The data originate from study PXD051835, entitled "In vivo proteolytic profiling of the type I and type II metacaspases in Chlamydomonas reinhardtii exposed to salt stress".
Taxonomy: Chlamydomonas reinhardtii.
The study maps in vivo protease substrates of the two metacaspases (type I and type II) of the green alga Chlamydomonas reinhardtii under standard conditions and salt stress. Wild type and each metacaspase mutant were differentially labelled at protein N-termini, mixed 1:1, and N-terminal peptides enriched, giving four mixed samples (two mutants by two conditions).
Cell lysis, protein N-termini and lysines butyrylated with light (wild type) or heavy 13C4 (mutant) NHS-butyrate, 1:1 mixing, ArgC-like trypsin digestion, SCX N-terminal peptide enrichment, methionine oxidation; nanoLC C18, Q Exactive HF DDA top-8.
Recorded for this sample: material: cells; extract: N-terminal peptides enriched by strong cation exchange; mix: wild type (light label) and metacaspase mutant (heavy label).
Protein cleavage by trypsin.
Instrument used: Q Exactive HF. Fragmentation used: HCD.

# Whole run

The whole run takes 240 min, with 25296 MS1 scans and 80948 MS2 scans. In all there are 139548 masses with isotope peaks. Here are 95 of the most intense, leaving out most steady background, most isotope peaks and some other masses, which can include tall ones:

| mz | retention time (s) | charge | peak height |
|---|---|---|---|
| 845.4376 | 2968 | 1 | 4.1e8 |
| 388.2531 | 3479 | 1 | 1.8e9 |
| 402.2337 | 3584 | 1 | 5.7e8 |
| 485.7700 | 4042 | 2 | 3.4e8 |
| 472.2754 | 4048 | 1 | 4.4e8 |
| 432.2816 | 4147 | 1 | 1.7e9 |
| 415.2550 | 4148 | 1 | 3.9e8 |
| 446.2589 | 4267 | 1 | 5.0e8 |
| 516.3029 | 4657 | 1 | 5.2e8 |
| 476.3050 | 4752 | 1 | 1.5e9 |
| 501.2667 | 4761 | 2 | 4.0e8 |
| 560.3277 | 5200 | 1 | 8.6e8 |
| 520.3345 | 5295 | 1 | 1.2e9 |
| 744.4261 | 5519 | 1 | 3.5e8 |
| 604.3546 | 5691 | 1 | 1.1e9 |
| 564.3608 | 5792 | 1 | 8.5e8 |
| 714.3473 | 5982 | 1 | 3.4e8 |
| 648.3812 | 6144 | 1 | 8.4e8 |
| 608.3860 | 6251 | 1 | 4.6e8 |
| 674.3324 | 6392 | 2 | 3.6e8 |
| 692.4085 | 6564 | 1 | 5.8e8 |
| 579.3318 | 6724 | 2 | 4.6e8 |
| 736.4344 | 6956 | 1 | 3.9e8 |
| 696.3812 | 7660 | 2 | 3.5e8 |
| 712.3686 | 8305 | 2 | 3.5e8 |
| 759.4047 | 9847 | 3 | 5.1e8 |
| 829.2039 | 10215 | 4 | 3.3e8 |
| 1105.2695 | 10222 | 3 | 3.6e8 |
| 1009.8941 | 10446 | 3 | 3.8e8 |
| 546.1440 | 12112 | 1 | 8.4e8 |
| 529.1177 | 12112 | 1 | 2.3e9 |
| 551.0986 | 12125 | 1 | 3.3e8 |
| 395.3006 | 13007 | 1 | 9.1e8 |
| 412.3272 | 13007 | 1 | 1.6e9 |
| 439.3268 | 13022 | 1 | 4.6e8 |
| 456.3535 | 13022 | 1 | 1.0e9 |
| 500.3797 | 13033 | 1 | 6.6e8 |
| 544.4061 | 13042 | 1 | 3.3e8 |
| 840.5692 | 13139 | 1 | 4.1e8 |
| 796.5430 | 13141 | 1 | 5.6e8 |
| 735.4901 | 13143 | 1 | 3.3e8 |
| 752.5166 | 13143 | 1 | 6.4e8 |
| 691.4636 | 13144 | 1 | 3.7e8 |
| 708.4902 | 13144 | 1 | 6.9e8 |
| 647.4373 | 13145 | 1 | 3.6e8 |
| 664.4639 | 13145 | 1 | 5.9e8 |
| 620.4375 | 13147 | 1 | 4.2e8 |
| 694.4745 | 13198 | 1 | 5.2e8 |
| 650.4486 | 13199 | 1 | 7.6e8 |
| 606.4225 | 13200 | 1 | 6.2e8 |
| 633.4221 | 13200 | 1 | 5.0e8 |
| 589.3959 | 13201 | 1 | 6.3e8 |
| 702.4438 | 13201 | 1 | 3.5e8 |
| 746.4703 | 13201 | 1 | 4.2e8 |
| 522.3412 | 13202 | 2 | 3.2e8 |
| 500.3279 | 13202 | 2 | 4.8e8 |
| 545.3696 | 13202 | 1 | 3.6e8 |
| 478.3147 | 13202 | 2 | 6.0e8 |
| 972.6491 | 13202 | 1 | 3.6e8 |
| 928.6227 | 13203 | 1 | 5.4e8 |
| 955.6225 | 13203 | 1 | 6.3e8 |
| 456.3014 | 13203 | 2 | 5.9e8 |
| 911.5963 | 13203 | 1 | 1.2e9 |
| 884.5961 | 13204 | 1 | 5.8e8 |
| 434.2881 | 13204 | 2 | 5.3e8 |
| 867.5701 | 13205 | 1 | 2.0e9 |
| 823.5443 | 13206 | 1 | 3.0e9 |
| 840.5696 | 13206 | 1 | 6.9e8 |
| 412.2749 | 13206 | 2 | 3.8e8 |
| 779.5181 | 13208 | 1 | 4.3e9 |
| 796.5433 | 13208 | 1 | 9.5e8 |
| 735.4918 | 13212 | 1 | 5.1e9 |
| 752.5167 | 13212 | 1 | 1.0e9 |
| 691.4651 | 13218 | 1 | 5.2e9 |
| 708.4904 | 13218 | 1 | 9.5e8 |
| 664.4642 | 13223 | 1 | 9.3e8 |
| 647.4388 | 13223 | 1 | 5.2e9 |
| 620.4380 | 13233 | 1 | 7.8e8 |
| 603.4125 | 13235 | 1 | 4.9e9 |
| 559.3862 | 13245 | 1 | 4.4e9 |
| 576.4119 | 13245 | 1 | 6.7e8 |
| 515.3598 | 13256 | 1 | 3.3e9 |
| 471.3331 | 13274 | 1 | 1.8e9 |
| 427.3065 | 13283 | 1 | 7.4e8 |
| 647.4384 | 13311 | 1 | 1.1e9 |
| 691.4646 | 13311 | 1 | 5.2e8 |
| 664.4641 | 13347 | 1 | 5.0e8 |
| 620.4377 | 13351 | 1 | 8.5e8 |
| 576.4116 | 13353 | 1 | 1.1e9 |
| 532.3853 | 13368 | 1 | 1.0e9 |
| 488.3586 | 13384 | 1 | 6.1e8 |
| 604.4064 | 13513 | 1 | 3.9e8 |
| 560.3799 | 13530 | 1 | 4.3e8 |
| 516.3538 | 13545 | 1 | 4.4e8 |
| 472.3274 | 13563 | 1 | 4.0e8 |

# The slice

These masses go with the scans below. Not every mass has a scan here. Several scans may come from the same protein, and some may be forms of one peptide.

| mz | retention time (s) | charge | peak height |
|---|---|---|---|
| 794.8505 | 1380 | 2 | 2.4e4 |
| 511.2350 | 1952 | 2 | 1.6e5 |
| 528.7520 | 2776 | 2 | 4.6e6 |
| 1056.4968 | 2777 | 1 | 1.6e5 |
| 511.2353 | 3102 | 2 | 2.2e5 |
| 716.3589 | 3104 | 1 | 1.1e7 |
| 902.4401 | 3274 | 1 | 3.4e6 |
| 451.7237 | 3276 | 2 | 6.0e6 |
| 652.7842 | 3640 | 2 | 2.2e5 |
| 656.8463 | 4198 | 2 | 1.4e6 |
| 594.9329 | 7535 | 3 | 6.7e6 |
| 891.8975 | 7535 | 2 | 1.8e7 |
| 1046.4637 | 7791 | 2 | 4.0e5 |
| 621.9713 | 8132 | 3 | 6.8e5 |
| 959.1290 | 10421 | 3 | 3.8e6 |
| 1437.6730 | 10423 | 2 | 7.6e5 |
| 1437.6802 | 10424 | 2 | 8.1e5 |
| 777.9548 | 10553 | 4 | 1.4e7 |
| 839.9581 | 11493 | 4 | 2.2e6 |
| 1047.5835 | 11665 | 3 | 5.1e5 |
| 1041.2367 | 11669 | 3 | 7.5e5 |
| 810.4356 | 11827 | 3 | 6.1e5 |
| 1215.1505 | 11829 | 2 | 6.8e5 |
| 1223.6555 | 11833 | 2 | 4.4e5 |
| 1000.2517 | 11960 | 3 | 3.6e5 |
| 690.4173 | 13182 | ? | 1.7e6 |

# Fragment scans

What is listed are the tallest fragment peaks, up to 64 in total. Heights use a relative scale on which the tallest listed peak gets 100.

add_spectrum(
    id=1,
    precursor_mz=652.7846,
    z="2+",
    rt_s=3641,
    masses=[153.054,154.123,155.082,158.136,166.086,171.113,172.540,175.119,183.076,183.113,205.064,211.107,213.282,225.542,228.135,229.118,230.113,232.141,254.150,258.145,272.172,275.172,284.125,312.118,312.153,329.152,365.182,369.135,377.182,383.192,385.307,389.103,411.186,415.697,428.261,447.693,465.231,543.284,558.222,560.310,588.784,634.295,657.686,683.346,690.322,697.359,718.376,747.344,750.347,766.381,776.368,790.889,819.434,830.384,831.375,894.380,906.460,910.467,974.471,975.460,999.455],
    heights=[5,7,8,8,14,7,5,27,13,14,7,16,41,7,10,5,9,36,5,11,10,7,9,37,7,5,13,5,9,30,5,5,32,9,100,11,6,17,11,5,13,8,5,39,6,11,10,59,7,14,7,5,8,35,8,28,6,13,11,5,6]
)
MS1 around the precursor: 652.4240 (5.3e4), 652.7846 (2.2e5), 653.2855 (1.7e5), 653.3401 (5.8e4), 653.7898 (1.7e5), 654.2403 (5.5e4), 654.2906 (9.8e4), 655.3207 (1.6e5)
Matches:
#1 [-17.0265]-QAEVM[+15.9949]GM[+15.9949]DPVGR: 99%
From: Flagellar associated protein (CHLRE_05g238280v5, A0A2K3DSZ7)
Marked peaks:
175.12 → y1 +R
232.14 → y2 +G
428.26 → y4 +PV
543.28 → y5 +D
690.32 → y6 +M[+15.9949]
747.34 → y7 +G
894.38 → y8 +M[+15.9949]
447.69 → y8++
183.08 → b2 +[-17.0265]-QA
312.12 → b3 +E
411.19 → b4 +V
558.22 → b5 +M[+15.9949]
683.35 → y7-CH4SO
830.38 → y8-CH4SO
415.70 → y8-CH4SO++
155.08 → a2
284.13 → a3
383.19 → a4
205.06 → internal M[+15.9949]G
211.11 → internal EV-H2O
229.12 → internal EV
254.15 → internal PVG
312.15 → internal DPV

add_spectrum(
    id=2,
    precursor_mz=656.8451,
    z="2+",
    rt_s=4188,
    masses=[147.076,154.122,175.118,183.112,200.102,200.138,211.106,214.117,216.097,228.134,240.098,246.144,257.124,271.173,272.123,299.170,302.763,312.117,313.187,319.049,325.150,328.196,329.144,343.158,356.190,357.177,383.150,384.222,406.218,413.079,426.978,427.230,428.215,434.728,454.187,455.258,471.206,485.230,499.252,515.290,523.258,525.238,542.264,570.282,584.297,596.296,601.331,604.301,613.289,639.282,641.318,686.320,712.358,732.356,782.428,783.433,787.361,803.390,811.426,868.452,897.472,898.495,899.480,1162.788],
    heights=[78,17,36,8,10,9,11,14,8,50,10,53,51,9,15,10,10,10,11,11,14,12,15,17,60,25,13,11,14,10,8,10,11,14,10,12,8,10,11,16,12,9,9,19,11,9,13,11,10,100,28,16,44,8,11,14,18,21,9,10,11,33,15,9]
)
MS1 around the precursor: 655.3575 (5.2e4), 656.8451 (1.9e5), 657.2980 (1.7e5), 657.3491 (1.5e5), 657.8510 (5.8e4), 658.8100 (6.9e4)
Matches:
#1 VQEAAAAAVGAQVQ: 99%
From: Essential protein Yae1 N-terminal domain-containing protein (CHLRE_09g388245v5, A0A2K3DDW9)
Marked peaks:
147.08 → y1 +Q
246.14 → y2 +V
601.33 → y6
228.13 → b2 +VQ
357.18 → b3 +E
428.22 → b4 +A
499.25 → b5 +A
570.28 → b6 +A
641.32 → b7 +A
712.36 → b8 +A
811.43 → b9 +V
868.45 → b10 +G
356.19 → y3-H2O
427.23 → y4-H2O
485.23 → y5-NH3
584.30 → y6-NH3
211.11 → b2-NH3
200.14 → a2
783.43 → a9
214.12 → internal AAA
257.12 → internal GAQ
272.12 → internal EAA
299.17 → internal AQV
313.19 → internal AAAV
329.14 → internal QEA
343.16 → internal EAAA

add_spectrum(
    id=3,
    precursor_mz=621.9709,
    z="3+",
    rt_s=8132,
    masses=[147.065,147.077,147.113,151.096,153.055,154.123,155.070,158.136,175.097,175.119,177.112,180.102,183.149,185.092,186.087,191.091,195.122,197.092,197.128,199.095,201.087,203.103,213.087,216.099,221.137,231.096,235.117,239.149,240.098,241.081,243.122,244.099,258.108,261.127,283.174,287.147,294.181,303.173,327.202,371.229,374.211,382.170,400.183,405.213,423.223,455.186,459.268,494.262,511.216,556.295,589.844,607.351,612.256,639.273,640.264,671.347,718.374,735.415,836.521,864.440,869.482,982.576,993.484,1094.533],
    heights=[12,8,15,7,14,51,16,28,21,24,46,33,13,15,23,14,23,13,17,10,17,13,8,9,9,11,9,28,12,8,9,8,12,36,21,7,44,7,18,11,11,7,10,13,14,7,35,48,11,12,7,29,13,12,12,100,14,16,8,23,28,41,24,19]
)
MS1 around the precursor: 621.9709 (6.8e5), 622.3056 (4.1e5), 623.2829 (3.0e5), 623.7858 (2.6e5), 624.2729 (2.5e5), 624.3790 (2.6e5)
Matches:
#1 [+42.0106]-AANTEQLTEEQIAEFK: 99%
From: Calmodulin (P04352)
Marked peaks:
147.11 → y1 +K
294.18 → y2 +F
423.22 → y3 +E
494.26 → y4 +A
607.35 → y5 +I
735.42 → y6 +Q
864.44 → y7 +E
993.48 → y8 +E
1094.53 → y9 +T
185.09 → b2 +[+42.0106]-AA
400.18 → b4 +NT
405.21 → y3-H2O
718.37 → y6-NH3
382.17 → b4-H2O
511.22 → b5-H2O
639.27 → b6-H2O
640.26 → b6-NH3

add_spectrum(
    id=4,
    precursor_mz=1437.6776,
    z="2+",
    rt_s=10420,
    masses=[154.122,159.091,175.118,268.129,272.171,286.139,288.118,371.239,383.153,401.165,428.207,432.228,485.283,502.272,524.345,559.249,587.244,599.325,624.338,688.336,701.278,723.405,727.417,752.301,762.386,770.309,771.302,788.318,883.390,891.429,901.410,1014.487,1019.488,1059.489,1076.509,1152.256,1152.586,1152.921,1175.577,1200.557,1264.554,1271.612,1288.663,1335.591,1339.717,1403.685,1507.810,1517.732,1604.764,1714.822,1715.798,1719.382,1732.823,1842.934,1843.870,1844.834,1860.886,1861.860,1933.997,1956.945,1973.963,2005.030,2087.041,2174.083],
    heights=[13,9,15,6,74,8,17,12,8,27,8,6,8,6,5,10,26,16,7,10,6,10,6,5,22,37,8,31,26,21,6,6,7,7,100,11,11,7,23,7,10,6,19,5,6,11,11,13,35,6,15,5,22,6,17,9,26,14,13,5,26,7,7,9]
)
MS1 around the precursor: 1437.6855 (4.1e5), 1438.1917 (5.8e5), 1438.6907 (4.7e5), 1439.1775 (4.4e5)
Matches:
#1 [+42.0106]-ATADWNSLLQQSNDLVGQEYNNVPR: 99%
From: Nuclear pore protein (CHLRE_17g717800v5, A0A2K3CQ27)
Marked peaks:
175.12 → y1 +R
272.17 → y2 +P
371.24 → y3 +V
485.28 → y4 +N
599.33 → y5 +N
762.39 → y6 +Y
891.43 → y7 +E
1019.49 → y8 +Q
1076.51 → y9 +G
1175.58 → y10 +V
1288.66 → y11 +L
1403.69 → y12 +D
1517.73 → y13 +N
1604.76 → y14 +S
1732.82 → y15 +Q
1860.89 → y16 +Q
1973.96 → y17 +L
2087.04 → y18 +L
2174.08 → y19 +S
286.14 → b3 +[+42.0106]-ATA
401.17 → b4 +D
587.24 → b5 +W
788.32 → b7 +NS
901.41 → b8 +L
1014.49 → b9 +L
1059.49 → y9-NH3
1714.82 → y15-H2O
1715.80 → y15-NH3
1956.95 → y17-NH3
268.13 → b3-H2O
383.15 → b4-H2O
770.31 → b7-H2O
883.39 → b8-H2O
559.25 → a5
288.12 → internal TAD
159.09 → imm. W

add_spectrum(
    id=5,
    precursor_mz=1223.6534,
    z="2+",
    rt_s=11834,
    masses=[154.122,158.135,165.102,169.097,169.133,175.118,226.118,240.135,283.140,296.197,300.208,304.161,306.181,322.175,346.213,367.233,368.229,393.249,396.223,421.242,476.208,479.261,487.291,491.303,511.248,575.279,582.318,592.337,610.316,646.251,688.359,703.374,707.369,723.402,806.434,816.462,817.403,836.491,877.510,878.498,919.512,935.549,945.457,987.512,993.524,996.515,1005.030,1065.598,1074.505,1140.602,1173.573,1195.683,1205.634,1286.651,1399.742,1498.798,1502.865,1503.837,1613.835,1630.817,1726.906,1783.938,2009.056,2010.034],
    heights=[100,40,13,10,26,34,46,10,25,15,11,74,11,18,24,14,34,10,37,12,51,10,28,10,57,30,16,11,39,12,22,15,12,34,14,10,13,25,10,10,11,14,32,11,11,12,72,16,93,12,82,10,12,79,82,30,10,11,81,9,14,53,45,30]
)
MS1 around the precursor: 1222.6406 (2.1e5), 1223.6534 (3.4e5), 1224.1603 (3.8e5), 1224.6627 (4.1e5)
Matches:
#1 QIPVPQGIDVLLVEQEIVGDER: 99%
From: ABC transporter domain-containing protein (CHLRE_01g034950v5, A0A2K3E754)
Marked peaks:
175.12 → y1 +R
304.16 → y2 +E
476.21 → y4 +GD
575.28 → y5 +V
688.36 → y6 +I
817.40 → y7 +E
945.46 → y8 +Q
1074.51 → y9 +E
1173.57 → y10 +V
1286.65 → y11 +L
1399.74 → y12 +L
1498.80 → y13 +V
1613.84 → y14 +D
1726.91 → y15 +I
1783.94 → y16 +G
2009.06 → y18 +PQ
1005.03 → y18++
996.52 → y18-NH3++
322.18 → b3-NH3
421.24 → b4-NH3
703.37 → b7-NH3
816.46 → b8-NH3
226.12 → internal PQ
283.14 → internal PQG
396.22 → internal PQGI
479.26 → internal PVPQG
511.25 → internal PQGID
610.32 → internal PQGIDV

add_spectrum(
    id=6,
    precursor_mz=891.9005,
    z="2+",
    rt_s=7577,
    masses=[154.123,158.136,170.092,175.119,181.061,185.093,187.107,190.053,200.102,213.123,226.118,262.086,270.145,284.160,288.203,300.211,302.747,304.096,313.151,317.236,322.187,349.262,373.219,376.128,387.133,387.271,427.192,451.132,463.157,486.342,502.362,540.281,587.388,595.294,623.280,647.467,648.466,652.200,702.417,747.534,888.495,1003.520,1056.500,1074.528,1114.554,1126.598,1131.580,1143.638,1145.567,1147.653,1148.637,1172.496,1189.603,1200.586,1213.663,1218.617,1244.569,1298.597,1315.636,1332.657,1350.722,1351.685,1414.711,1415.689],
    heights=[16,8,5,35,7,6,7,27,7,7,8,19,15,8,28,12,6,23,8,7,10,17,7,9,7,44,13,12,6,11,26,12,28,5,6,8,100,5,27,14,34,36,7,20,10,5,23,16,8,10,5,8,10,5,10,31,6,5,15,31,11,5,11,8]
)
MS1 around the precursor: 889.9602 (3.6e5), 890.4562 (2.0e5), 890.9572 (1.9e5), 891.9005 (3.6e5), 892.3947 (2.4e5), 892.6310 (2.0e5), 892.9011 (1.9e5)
Matches:
#1 [+42.0106]-M[+15.9949]NM[+15.9949]NSQDWDTVVLR: 99%
From: Uncharacterized protein (CHLRE_02g108450v5, A8I3Q0)
Marked peaks:
175.12 → y1 +R
288.20 → y2 +L
387.27 → y3 +V
486.34 → y4 +V
587.39 → y5 +T
702.42 → y6 +D
888.50 → y7 +W
1003.52 → y8 +D
1131.58 → y9 +Q
1218.62 → y10 +S
1332.66 → y11 +N
190.05 → b1 +[+42.0106]-M[+15.9949]
304.10 → b2 +N
451.13 → b3 +M[+15.9949]
652.20 → b5 +NS
1114.55 → y9-NH3
1315.64 → y11-NH3
1415.69 → y12-CH4SO
387.13 → b3-CH4SO
262.09 → internal NM[+15.9949]
376.13 → internal NM[+15.9949]N
463.16 → internal NM[+15.9949]NS

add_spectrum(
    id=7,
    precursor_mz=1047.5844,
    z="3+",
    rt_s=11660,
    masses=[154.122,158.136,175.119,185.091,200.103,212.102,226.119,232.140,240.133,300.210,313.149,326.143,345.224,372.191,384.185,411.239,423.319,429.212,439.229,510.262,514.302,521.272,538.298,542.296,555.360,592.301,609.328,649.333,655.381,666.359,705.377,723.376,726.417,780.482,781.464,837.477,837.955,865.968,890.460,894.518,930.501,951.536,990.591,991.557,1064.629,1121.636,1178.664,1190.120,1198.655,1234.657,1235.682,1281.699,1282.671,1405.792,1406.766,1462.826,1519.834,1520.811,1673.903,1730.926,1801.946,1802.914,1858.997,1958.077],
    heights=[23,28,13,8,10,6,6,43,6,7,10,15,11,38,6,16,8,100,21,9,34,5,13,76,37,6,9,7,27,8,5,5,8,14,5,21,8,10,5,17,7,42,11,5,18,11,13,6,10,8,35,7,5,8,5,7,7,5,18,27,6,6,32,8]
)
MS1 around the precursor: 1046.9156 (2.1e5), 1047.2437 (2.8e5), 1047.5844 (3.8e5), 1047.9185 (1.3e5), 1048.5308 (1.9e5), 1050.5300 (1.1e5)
Matches:
#1 QLFGLIAPNNLVGAGPGGGGLGGGLGGGPQPLIGR isolated at M+2: 35%
#2 Q[+0.9840]LFGLIAPNNLVGAGPGGGGLGGGLGGGPQPLIGR isolated at M+1: 25%
#3 QLFGLIAPNN[+0.9840]LVGAGPGGGGLGGGLGGGPQPLIGR isolated at M+1: 20%
#4 QLFGLIAPN[+0.9840]NLVGAGPGGGGLGGGLGGGPQPLIGR isolated at M+1: 15%
From: Nuclear pore protein (CHLRE_17g717800v5, A0A2K3CQ27)
Marked peaks, taking the likeliest candidate:
175.12 → y1 +R
232.14 → y2 +G
345.22 → y3 +I
555.36 → y5 +PL
780.48 → y7 +PQ
894.52 → y9 +GG
951.54 → y10 +G
1064.63 → y11 +L
1121.64 → y12 +G
1178.66 → y13 +G
1235.68 → y14 +G
1405.79 → y16 +GL
1462.83 → y17 +G
1519.83 → y18 +G
1673.90 → y20 +PG
1730.93 → y21 +G
865.97 → y21++
1801.95 → y22 +A
1859.00 → y23 +G
1958.08 → y24 +V
1198.66 → y28++
1190.12 → y28-NH3++
372.19 → b3-NH3
429.21 → b4-NH3
542.30 → b5-NH3
655.38 → b6-NH3
726.42 → b7-NH3
212.10 → internal PN
226.12 → internal PQ
326.14 → internal PNN
439.23 → internal PNNL
538.30 → internal PNNLV

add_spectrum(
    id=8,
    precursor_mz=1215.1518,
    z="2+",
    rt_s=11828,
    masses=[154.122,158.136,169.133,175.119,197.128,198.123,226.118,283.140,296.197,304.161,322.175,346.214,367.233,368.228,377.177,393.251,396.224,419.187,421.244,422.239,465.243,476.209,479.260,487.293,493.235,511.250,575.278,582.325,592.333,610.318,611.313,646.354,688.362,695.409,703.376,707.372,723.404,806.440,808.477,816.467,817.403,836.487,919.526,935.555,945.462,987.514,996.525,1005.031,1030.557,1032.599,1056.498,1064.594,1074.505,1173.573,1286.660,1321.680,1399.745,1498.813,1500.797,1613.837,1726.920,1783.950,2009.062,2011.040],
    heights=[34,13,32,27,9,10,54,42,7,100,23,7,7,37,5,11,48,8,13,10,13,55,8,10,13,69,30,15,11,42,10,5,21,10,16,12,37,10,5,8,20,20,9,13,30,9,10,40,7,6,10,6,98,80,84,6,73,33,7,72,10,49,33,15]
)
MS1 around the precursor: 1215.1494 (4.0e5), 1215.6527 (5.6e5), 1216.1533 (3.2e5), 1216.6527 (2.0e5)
Against scan 5, the neutral mass is about 17.00 Da lighter. Shared peaks include scan 5's y11, y12, y13, y14, y15, y16, y18 and y18++.
Matches:
#1 [-17.0265]-QIPVPQGIDVLLVEQEIVGDER: 99%
From: ABC transporter domain-containing protein (CHLRE_01g034950v5, A0A2K3E754)
Marked peaks:
175.12 → y1 +R
304.16 → y2 +E
419.19 → y3 +D
476.21 → y4 +G
575.28 → y5 +V
688.36 → y6 +I
817.40 → y7 +E
945.46 → y8 +Q
1074.51 → y9 +E
1173.57 → y10 +V
1286.66 → y11 +L
1399.75 → y12 +L
1498.81 → y13 +V
1613.84 → y14 +D
1726.92 → y15 +I
1783.95 → y16 +G
2009.06 → y18 +PQ
1005.03 → y18++
322.18 → b3 +[-17.0265]-QIP
421.24 → b4 +V
646.35 → b6 +PQ
703.38 → b7 +G
816.47 → b8 +I
1030.56 → b10 +DV
1056.50 → y9-H2O
996.53 → y18-NH3++
197.13 → a2
393.25 → a4
198.12 → internal PQ-CO
226.12 → internal PQ
283.14 → internal PQG
396.22 → internal PQGI
422.24 → internal PVPQ
479.26 → internal PVPQG
511.25 → internal PQGID
610.32 → internal PQGIDV

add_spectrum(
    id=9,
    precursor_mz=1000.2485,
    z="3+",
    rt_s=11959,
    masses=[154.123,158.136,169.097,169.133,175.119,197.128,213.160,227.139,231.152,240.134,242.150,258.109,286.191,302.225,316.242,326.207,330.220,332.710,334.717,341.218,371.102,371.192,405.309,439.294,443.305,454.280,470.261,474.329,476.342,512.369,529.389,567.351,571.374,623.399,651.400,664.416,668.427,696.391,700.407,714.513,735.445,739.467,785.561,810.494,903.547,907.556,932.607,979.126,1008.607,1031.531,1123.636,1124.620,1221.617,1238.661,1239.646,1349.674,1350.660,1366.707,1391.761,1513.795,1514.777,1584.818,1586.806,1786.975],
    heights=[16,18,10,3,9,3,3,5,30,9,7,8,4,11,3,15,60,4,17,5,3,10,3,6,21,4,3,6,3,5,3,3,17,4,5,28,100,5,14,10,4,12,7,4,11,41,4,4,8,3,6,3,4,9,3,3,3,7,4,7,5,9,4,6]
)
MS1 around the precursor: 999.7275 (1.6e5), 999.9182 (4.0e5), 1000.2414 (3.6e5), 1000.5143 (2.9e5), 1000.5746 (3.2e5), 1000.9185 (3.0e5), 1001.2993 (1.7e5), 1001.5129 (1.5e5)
Matches: unknown

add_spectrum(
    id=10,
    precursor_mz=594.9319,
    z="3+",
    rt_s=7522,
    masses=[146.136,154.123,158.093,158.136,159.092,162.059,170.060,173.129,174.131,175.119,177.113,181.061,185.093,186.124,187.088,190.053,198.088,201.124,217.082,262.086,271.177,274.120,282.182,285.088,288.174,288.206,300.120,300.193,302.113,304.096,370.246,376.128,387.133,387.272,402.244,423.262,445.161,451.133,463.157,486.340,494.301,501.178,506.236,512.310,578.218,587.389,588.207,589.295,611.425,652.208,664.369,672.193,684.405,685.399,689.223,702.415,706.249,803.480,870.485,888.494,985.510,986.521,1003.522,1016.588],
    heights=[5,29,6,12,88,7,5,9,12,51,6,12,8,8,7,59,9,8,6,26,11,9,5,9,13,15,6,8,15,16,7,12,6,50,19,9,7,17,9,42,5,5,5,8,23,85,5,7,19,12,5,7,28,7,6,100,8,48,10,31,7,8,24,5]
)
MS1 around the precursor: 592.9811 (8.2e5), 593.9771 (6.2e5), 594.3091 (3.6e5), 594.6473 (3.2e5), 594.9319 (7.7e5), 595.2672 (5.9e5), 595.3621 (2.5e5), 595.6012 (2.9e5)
Same neutral mass as scan 6, at another charge. Recurring here: that scan's y1, y2, y3, y4, y5, y6, y7 and y8.
Matches:
#1 [+42.0106]-M[+15.9949]NM[+15.9949]NSQDWDTVVLR: 99%
From: Uncharacterized protein (CHLRE_02g108450v5, A8I3Q0)
Marked peaks:
175.12 → y1 +R
288.21 → y2 +L
387.27 → y3 +V
486.34 → y4 +V
587.39 → y5 +T
702.42 → y6 +D
888.49 → y7 +W
1003.52 → y8 +D
190.05 → b1 +[+42.0106]-M[+15.9949]
304.10 → b2 +N
451.13 → b3 +M[+15.9949]
652.21 → b5 +NS
158.09 → y1-NH3
271.18 → y2-NH3
370.25 → y3-NH3
684.41 → y6-H2O
870.49 → y7-H2O
985.51 → y8-H2O
387.13 → b3-CH4SO
501.18 → b4-CH4SO
588.21 → b5-CH4SO
162.06 → a1
173.13 → internal TV-CO
201.12 → internal TV
217.08 → internal DT
262.09 → internal NM[+15.9949]
274.12 → internal DW-CO
282.18 → internal TVV-H2O
300.19 → internal TVV
302.11 → internal DW
376.13 → internal NM[+15.9949]N
159.09 → imm. W
986.52 → y8-H2O isotope

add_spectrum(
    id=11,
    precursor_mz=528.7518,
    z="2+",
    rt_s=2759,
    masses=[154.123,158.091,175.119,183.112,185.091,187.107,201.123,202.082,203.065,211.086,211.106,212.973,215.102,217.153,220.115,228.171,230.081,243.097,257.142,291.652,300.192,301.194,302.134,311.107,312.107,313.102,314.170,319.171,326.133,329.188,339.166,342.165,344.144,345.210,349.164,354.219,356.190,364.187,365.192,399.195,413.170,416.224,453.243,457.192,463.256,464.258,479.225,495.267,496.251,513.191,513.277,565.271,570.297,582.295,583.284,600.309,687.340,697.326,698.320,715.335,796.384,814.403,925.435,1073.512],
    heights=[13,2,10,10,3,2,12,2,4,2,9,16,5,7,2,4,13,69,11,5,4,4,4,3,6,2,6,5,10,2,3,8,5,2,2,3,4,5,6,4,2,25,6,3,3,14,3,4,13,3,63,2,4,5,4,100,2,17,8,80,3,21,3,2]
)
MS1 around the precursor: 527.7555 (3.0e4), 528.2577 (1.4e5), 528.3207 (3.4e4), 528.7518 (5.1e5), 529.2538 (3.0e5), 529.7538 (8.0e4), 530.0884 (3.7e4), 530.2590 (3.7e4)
Matches:
#1 [+42.0106]-AEVDSPPGSR: 99%
From: RRM domain-containing protein (CHLRE_12g544050v5, A0A2K3D6P2)
Marked peaks:
175.12 → y1 +R
319.17 → y3 +GS
416.22 → y4 +P
513.28 → y5 +P
257.14 → y5++
600.31 → y6 +S
715.34 → y7 +D
814.40 → y8 +V
243.10 → b2 +[+42.0106]-AE
342.17 → b3 +V
457.19 → b4 +D
158.09 → y1-NH3
399.20 → y4-NH3
495.27 → y5-H2O
496.25 → y5-NH3
582.30 → y6-H2O
583.28 → y6-NH3
291.65 → y6-H2O++
697.33 → y7-H2O
349.16 → y7-H2O++
925.44 → y9-H2O
215.10 → a2
314.17 → a3
185.09 → internal SP
203.07 → internal DS
302.13 → internal VDS
326.13 → internal EVD-H2O
339.17 → internal SPPG
344.14 → internal EVD

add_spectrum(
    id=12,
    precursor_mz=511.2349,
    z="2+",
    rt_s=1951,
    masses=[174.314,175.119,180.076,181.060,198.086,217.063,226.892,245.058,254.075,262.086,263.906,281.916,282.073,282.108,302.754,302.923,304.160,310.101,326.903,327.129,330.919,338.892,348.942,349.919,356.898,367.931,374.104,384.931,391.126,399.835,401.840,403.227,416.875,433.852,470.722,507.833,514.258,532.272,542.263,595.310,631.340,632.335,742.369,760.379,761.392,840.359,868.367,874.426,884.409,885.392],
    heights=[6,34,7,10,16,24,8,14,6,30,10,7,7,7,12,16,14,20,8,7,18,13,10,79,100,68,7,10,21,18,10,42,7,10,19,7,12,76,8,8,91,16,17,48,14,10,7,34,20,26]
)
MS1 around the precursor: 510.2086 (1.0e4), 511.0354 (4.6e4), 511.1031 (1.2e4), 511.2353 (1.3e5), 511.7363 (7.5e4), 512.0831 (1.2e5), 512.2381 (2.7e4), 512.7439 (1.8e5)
Matches:
#1 M[+15.9949]NEVEVER: 99%
From: Uncharacterized protein (CHLRE_17g734500v5, A8IW47)
Marked peaks:
175.12 → y1 +R
304.16 → y2 +E
403.23 → y3 +V
532.27 → y4 +E
631.34 → y5 +V
760.38 → y6 +E
874.43 → y7 +N
262.09 → b2 +M[+15.9949]N
391.13 → b3 +E
514.26 → y4-H2O
742.37 → y6-H2O
198.09 → b2-CH4SO
245.06 → b2-NH3
327.13 → b3-CH4SO
374.10 → b3-NH3

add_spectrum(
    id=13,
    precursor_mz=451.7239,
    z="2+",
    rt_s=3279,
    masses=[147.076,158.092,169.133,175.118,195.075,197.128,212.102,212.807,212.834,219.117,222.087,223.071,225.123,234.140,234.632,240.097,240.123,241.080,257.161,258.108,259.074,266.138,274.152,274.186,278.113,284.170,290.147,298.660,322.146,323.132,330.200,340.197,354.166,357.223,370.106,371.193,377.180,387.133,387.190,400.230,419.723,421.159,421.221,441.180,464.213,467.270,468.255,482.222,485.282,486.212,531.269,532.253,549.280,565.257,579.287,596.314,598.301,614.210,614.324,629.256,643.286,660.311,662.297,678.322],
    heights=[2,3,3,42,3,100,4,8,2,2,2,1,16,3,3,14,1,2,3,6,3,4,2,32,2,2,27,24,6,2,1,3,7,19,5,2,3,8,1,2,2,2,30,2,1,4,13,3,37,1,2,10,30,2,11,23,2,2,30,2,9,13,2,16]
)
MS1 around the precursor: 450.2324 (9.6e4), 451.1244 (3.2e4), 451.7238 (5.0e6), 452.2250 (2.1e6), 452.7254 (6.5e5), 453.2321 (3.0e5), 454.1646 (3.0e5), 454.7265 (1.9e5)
Matches:
#1 [-17.0265]-QIEQM[+15.9949]VR: 99%
From: Uncharacterized protein (CHLRE_17g734500v5, A8IW47)
Marked peaks:
175.12 → y1 +R
274.19 → y2 +V
421.22 → y3 +M[+15.9949]
549.28 → y4 +Q
678.32 → y5 +E
225.12 → b2 +[-17.0265]-QI
354.17 → b3 +E
482.22 → b4 +Q
629.26 → b5 +M[+15.9949]
158.09 → y1-NH3
257.16 → y2-NH3
357.22 → y3-CH4SO
485.28 → y4-CH4SO
531.27 → y4-H2O
532.25 → y4-NH3
614.32 → y5-CH4SO
660.31 → y5-H2O
464.21 → b4-H2O
565.26 → b5-CH4SO
197.13 → a2
419.72 → precursor-CH4SO++
240.10 → internal EQ-H2O
258.11 → internal EQ
371.19 → internal IEQ

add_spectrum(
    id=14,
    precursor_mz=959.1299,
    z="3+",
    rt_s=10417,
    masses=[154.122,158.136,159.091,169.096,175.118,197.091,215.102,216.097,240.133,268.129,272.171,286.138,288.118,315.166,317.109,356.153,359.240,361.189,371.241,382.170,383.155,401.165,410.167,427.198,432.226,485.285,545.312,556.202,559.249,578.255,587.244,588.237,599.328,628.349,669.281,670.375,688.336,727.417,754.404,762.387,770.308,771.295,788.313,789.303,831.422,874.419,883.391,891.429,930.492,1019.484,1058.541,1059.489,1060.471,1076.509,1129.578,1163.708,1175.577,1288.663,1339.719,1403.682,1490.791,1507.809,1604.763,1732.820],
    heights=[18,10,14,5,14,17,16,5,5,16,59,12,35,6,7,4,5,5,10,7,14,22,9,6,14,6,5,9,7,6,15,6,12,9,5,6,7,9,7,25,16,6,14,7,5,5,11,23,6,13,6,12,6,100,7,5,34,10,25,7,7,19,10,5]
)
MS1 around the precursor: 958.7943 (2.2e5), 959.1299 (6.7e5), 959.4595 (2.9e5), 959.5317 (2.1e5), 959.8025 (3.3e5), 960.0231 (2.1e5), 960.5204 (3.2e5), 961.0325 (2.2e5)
Relative to scan 4, the neutral mass is about 1.03 Da heavier. Recurring here: scan 4's y7, y8, y9, y10, y11, y12, y14 and y15.
Matches:
#1 [+43.0058]-ATADWNSLLQQSNDLVGQEYNNVPR: 85%
From: Nuclear pore protein (CHLRE_17g717800v5, A0A2K3CQ27)
Marked peaks:
175.12 → y1 +R
272.17 → y2 +P
371.24 → y3 +V
485.29 → y4 +N
599.33 → y5 +N
762.39 → y6 +Y
891.43 → y7 +E
1019.48 → y8 +Q
1076.51 → y9 +G
1175.58 → y10 +V
1288.66 → y11 +L
1403.68 → y12 +D
1604.76 → y14 +SN
1732.82 → y15 +Q
216.10 → b2 +[+43.0058]-AT
588.24 → b5 +ADW
1059.49 → y9-NH3
288.12 → internal TAD
315.17 → internal NSL
317.11 → internal SND
159.09 → imm. W

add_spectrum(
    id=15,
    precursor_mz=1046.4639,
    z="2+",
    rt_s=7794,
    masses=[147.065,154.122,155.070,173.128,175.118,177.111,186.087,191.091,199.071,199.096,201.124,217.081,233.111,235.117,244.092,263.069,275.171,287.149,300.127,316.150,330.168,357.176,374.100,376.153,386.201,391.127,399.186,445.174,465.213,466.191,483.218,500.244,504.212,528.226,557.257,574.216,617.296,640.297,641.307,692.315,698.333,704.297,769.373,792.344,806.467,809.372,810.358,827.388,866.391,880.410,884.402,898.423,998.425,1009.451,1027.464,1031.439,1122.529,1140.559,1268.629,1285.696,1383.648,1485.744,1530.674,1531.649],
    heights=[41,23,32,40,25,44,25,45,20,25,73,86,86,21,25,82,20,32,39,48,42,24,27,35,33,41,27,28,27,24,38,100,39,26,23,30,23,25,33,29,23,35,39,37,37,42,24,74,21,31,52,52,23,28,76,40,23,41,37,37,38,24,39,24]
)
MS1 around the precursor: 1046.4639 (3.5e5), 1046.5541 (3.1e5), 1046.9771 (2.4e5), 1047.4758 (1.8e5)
Matches:
#1 SLGQNPTEAELQDM[+15.9949]ISEVD: 99%
From: Calmodulin (P04352)
Marked peaks:
233.11 → y2 +VD
201.12 → b2 +SL
386.20 → b4 +GQ
500.24 → b5 +N
698.33 → b7 +PT
827.39 → b8 +E
898.42 → b9 +A
1027.46 → b10 +E
1140.56 → b11 +L
1268.63 → b12 +Q
1383.65 → b13 +D
1530.67 → b14 +M[+15.9949]
483.22 → b5-NH3
809.37 → b8-H2O
810.36 → b8-NH3
880.41 → b9-H2O
1009.45 → b10-H2O
1122.53 → b11-H2O
173.13 → a2
300.13 → internal GQN
316.15 → internal SEV
357.18 → internal LQD
376.15 → internal DM[+15.9949]I
391.13 → internal QDM[+15.9949]
399.19 → internal PTEA
504.21 → internal LQDM[+15.9949]
528.23 → internal PTEAE

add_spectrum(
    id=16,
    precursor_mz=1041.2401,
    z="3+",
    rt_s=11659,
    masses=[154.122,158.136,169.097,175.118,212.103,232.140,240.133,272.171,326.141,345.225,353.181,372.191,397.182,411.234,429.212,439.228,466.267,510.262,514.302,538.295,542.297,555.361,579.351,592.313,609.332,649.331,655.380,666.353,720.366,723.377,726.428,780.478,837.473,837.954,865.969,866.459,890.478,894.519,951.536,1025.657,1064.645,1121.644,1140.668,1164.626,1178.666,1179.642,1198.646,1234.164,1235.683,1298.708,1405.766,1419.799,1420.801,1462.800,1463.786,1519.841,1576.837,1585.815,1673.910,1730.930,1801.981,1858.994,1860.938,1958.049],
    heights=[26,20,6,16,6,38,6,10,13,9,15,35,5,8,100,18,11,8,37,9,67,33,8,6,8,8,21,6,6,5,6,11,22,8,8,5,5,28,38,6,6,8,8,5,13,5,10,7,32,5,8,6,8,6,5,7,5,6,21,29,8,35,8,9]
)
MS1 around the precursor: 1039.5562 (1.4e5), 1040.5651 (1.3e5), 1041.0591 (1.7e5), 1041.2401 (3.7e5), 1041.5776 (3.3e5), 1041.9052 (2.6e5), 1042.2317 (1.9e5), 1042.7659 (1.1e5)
Matches:
#1 [-17.0265]-QLFGLIAPNNLVGAGPGGGGLGGGLGGGPQPLIGR: 99%
From: Nuclear pore protein (CHLRE_17g717800v5, A0A2K3CQ27)
Marked peaks:
175.12 → y1 +R
232.14 → y2 +G
345.23 → y3 +I
555.36 → y5 +PL
780.48 → y7 +PQ
894.52 → y9 +GG
951.54 → y10 +G
1121.64 → y12 +GL
1178.67 → y13 +G
1235.68 → y14 +G
1405.77 → y16 +GL
1462.80 → y17 +G
1519.84 → y18 +G
1576.84 → y19 +G
1673.91 → y20 +P
837.47 → y20++
1730.93 → y21 +G
865.97 → y21++
1801.98 → y22 +A
1858.99 → y23 +G
1958.05 → y24 +V
1198.65 → y28++
1234.16 → y29++ +A
372.19 → b3 +[-17.0265]-QLF
429.21 → b4 +G
542.30 → b5 +L
655.38 → b6 +I
726.43 → b7 +A
1164.63 → b11
1585.82 → b17-NH3
514.30 → a5
169.10 → internal AP
212.10 → internal PN
397.18 → internal APNN
439.23 → internal PNNL
538.30 → internal PNNLV

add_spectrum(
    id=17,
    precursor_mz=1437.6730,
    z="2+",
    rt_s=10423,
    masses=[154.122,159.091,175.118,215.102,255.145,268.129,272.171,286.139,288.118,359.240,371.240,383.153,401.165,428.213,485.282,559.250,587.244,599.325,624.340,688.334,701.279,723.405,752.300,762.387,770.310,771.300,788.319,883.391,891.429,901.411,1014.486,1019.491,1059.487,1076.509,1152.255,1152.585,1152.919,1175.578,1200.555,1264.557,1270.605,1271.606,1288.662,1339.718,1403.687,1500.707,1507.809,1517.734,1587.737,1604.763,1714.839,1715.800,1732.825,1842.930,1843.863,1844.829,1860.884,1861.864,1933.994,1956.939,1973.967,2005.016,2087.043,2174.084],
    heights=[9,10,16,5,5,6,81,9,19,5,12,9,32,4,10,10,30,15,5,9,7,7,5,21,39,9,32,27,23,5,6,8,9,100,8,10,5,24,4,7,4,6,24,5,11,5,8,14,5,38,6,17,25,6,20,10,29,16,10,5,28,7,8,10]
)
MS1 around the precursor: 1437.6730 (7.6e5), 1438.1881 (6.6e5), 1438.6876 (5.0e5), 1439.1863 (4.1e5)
The same precursor as scan 4 and at about the same time. Recurring here: that scan's y12, y13, y14, y15, y16, y17, y18 and y19.
Matches:
#1 [+42.0106]-ATADWNSLLQQSNDLVGQEYNNVPR: 90%
From: Nuclear pore protein (CHLRE_17g717800v5, A0A2K3CQ27)
Marked peaks:
175.12 → y1 +R
272.17 → y2 +P
371.24 → y3 +V
485.28 → y4 +N
599.33 → y5 +N
762.39 → y6 +Y
891.43 → y7 +E
1019.49 → y8 +Q
1076.51 → y9 +G
1175.58 → y10 +V
1288.66 → y11 +L
1403.69 → y12 +D
1517.73 → y13 +N
1604.76 → y14 +S
1732.83 → y15 +Q
1860.88 → y16 +Q
1973.97 → y17 +L
2087.04 → y18 +L
2174.08 → y19 +S
215.10 → b2 +[+42.0106]-AT
286.14 → b3 +A
401.17 → b4 +D
587.24 → b5 +W
788.32 → b7 +NS
901.41 → b8 +L
1014.49 → b9 +L
1270.61 → b11 +QQ
255.15 → y2-NH3
1059.49 → y9-NH3
1500.71 → y13-NH3
1587.74 → y14-NH3
1715.80 → y15-NH3
1843.86 → y16-NH3
1956.94 → y17-NH3
268.13 → b3-H2O
383.15 → b4-H2O
770.31 → b7-H2O
771.30 → b7-NH3
883.39 → b8-H2O
559.25 → a5
288.12 → internal TAD
159.09 → imm. W
1271.61 → b11 isotope

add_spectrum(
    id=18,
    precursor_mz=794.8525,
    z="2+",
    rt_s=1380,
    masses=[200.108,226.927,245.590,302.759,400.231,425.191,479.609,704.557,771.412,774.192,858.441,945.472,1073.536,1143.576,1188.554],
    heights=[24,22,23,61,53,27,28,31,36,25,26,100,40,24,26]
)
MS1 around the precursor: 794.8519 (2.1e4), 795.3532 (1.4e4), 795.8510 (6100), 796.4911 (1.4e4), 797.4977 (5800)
Matches:
#1 GGGNDDGASSSAAAAPQR: 90%
From: ABC transporter domain-containing protein (CHLRE_01g034950v5, A0A2K3E754)
Marked peaks:
400.23 → y3 +PQR
771.41 → y8
858.44 → y9 +S
945.47 → y10 +S
1073.54 → y12 +GA
1188.55 → y13 +D

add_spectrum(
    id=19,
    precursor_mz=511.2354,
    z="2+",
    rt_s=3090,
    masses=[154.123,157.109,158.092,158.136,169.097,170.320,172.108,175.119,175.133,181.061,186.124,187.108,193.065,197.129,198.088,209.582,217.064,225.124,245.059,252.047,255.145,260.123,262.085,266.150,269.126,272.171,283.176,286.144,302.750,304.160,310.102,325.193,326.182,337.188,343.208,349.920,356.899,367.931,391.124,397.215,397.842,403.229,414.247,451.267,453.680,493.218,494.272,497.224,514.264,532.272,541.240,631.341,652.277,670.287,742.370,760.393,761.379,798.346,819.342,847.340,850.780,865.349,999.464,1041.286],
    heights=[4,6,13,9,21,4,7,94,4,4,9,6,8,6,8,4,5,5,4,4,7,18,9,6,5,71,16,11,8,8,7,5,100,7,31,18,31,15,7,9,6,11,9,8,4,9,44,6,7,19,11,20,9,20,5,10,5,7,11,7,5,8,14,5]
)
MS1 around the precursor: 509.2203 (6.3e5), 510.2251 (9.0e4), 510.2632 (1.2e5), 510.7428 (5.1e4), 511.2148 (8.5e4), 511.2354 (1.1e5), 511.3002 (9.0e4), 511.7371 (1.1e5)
Same precursor as scan 12, but 19 min later. Shared peaks include scan 12's b2, b3, y1, y2, y3, y4 and y5.
Matches:
#1 M[+15.9949]NEVEVER: 99%
From: Uncharacterized protein (CHLRE_17g734500v5, A8IW47)
Marked peaks:
175.12 → y1 +R
304.16 → y2 +E
403.23 → y3 +V
532.27 → y4 +E
631.34 → y5 +V
262.09 → b2 +M[+15.9949]N
391.12 → b3 +E
847.34 → b7
157.11 → y1-H2O
158.09 → y1-NH3
514.26 → y4-H2O
742.37 → y6-H2O
198.09 → b2-CH4SO
245.06 → b2-NH3

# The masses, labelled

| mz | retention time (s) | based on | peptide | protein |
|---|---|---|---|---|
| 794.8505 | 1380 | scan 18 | GGGNDDGASSSAAAAPQR | ABC transporter domain-containing protein (A0A2K3E754) |
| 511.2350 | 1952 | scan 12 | M[+15.9949]NEVEVER | Uncharacterized protein (A8IW47) |
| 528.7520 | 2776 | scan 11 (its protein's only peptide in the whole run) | [+42.0106]-AEVDSPPGSR | RRM domain-containing protein (A0A2K3D6P2) (rests on one peptide) |
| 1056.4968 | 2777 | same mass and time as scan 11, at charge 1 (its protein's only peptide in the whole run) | [+42.0106]-AEVDSPPGSR | RRM domain-containing protein (A0A2K3D6P2) (rests on one peptide) |
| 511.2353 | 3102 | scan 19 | M[+15.9949]NEVEVER | Uncharacterized protein (A8IW47) |
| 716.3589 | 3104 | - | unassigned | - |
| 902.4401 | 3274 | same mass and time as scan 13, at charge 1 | [-17.0265]-QIEQM[+15.9949]VR | Uncharacterized protein (A8IW47) |
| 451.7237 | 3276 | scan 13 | [-17.0265]-QIEQM[+15.9949]VR | Uncharacterized protein (A8IW47) |
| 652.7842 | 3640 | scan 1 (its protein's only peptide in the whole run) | [-17.0265]-QAEVM[+15.9949]GM[+15.9949]DPVGR | Flagellar associated protein (A0A2K3DSZ7) (rests on one peptide) |
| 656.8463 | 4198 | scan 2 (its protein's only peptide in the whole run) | VQEAAAAAVGAQVQ | Essential protein Yae1 N-terminal domain-containing protein (A0A2K3DDW9) (rests on one peptide) |
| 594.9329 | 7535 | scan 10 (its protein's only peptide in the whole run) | [+42.0106]-M[+15.9949]NM[+15.9949]NSQDWDTVVLR | Uncharacterized protein (A8I3Q0) (rests on one peptide) |
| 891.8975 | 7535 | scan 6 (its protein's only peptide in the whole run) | [+42.0106]-M[+15.9949]NM[+15.9949]NSQDWDTVVLR | Uncharacterized protein (A8I3Q0) (rests on one peptide) |
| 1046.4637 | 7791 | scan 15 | SLGQNPTEAELQDM[+15.9949]ISEVD | Calmodulin (P04352) |
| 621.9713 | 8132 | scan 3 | [+42.0106]-AANTEQLTEEQIAEFK | Calmodulin (P04352) |
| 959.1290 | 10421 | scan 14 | [+43.0058]-ATADWNSLLQQSNDLVGQEYNNVPR | Nuclear pore protein (A0A2K3CQ27) |
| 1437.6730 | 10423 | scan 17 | [+42.0106]-ATADWNSLLQQSNDLVGQEYNNVPR | Nuclear pore protein (A0A2K3CQ27) |
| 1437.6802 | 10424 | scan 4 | [+42.0106]-ATADWNSLLQQSNDLVGQEYNNVPR | Nuclear pore protein (A0A2K3CQ27) |
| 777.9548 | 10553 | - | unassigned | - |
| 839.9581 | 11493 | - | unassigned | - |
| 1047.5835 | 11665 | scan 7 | QLFGLIAPNNLVGAGPGGGGLGGGLGGGPQPLIGR isolated at M+2 (uncertain) | Nuclear pore protein (A0A2K3CQ27) |
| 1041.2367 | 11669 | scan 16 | [-17.0265]-QLFGLIAPNNLVGAGPGGGGLGGGLGGGPQPLIGR | Nuclear pore protein (A0A2K3CQ27) |
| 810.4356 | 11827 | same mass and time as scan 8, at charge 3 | [-17.0265]-QIPVPQGIDVLLVEQEIVGDER | ABC transporter domain-containing protein (A0A2K3E754) |
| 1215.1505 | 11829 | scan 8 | [-17.0265]-QIPVPQGIDVLLVEQEIVGDER | ABC transporter domain-containing protein (A0A2K3E754) |
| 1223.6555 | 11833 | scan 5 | QIPVPQGIDVLLVEQEIVGDER | ABC transporter domain-containing protein (A0A2K3E754) |
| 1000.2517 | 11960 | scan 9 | unassigned | - |
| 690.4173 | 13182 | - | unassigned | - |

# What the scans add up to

- Scans 3 and 15: 2 peptides of Calmodulin (P04352). These scans cover residues 2-17 and 42-60 of its 163 residues.
- Scans 4, 7, 14, 16 and 17: 2 peptides of Nuclear pore protein (CHLRE_17g717800v5, A0A2K3CQ27). These scans cover residues 2-26 and 140-174 of its 952 residues.
- Scans 5, 8 and 18: 2 peptides of ABC transporter domain-containing protein (CHLRE_01g034950v5, A0A2K3E754). These scans cover residues 232-253 and 476-493 of its 740 residues.
- Scans 12, 13 and 19: 2 peptides of Uncharacterized protein (CHLRE_17g734500v5, A8IW47). These scans cover residues 1-15 of its 232 residues.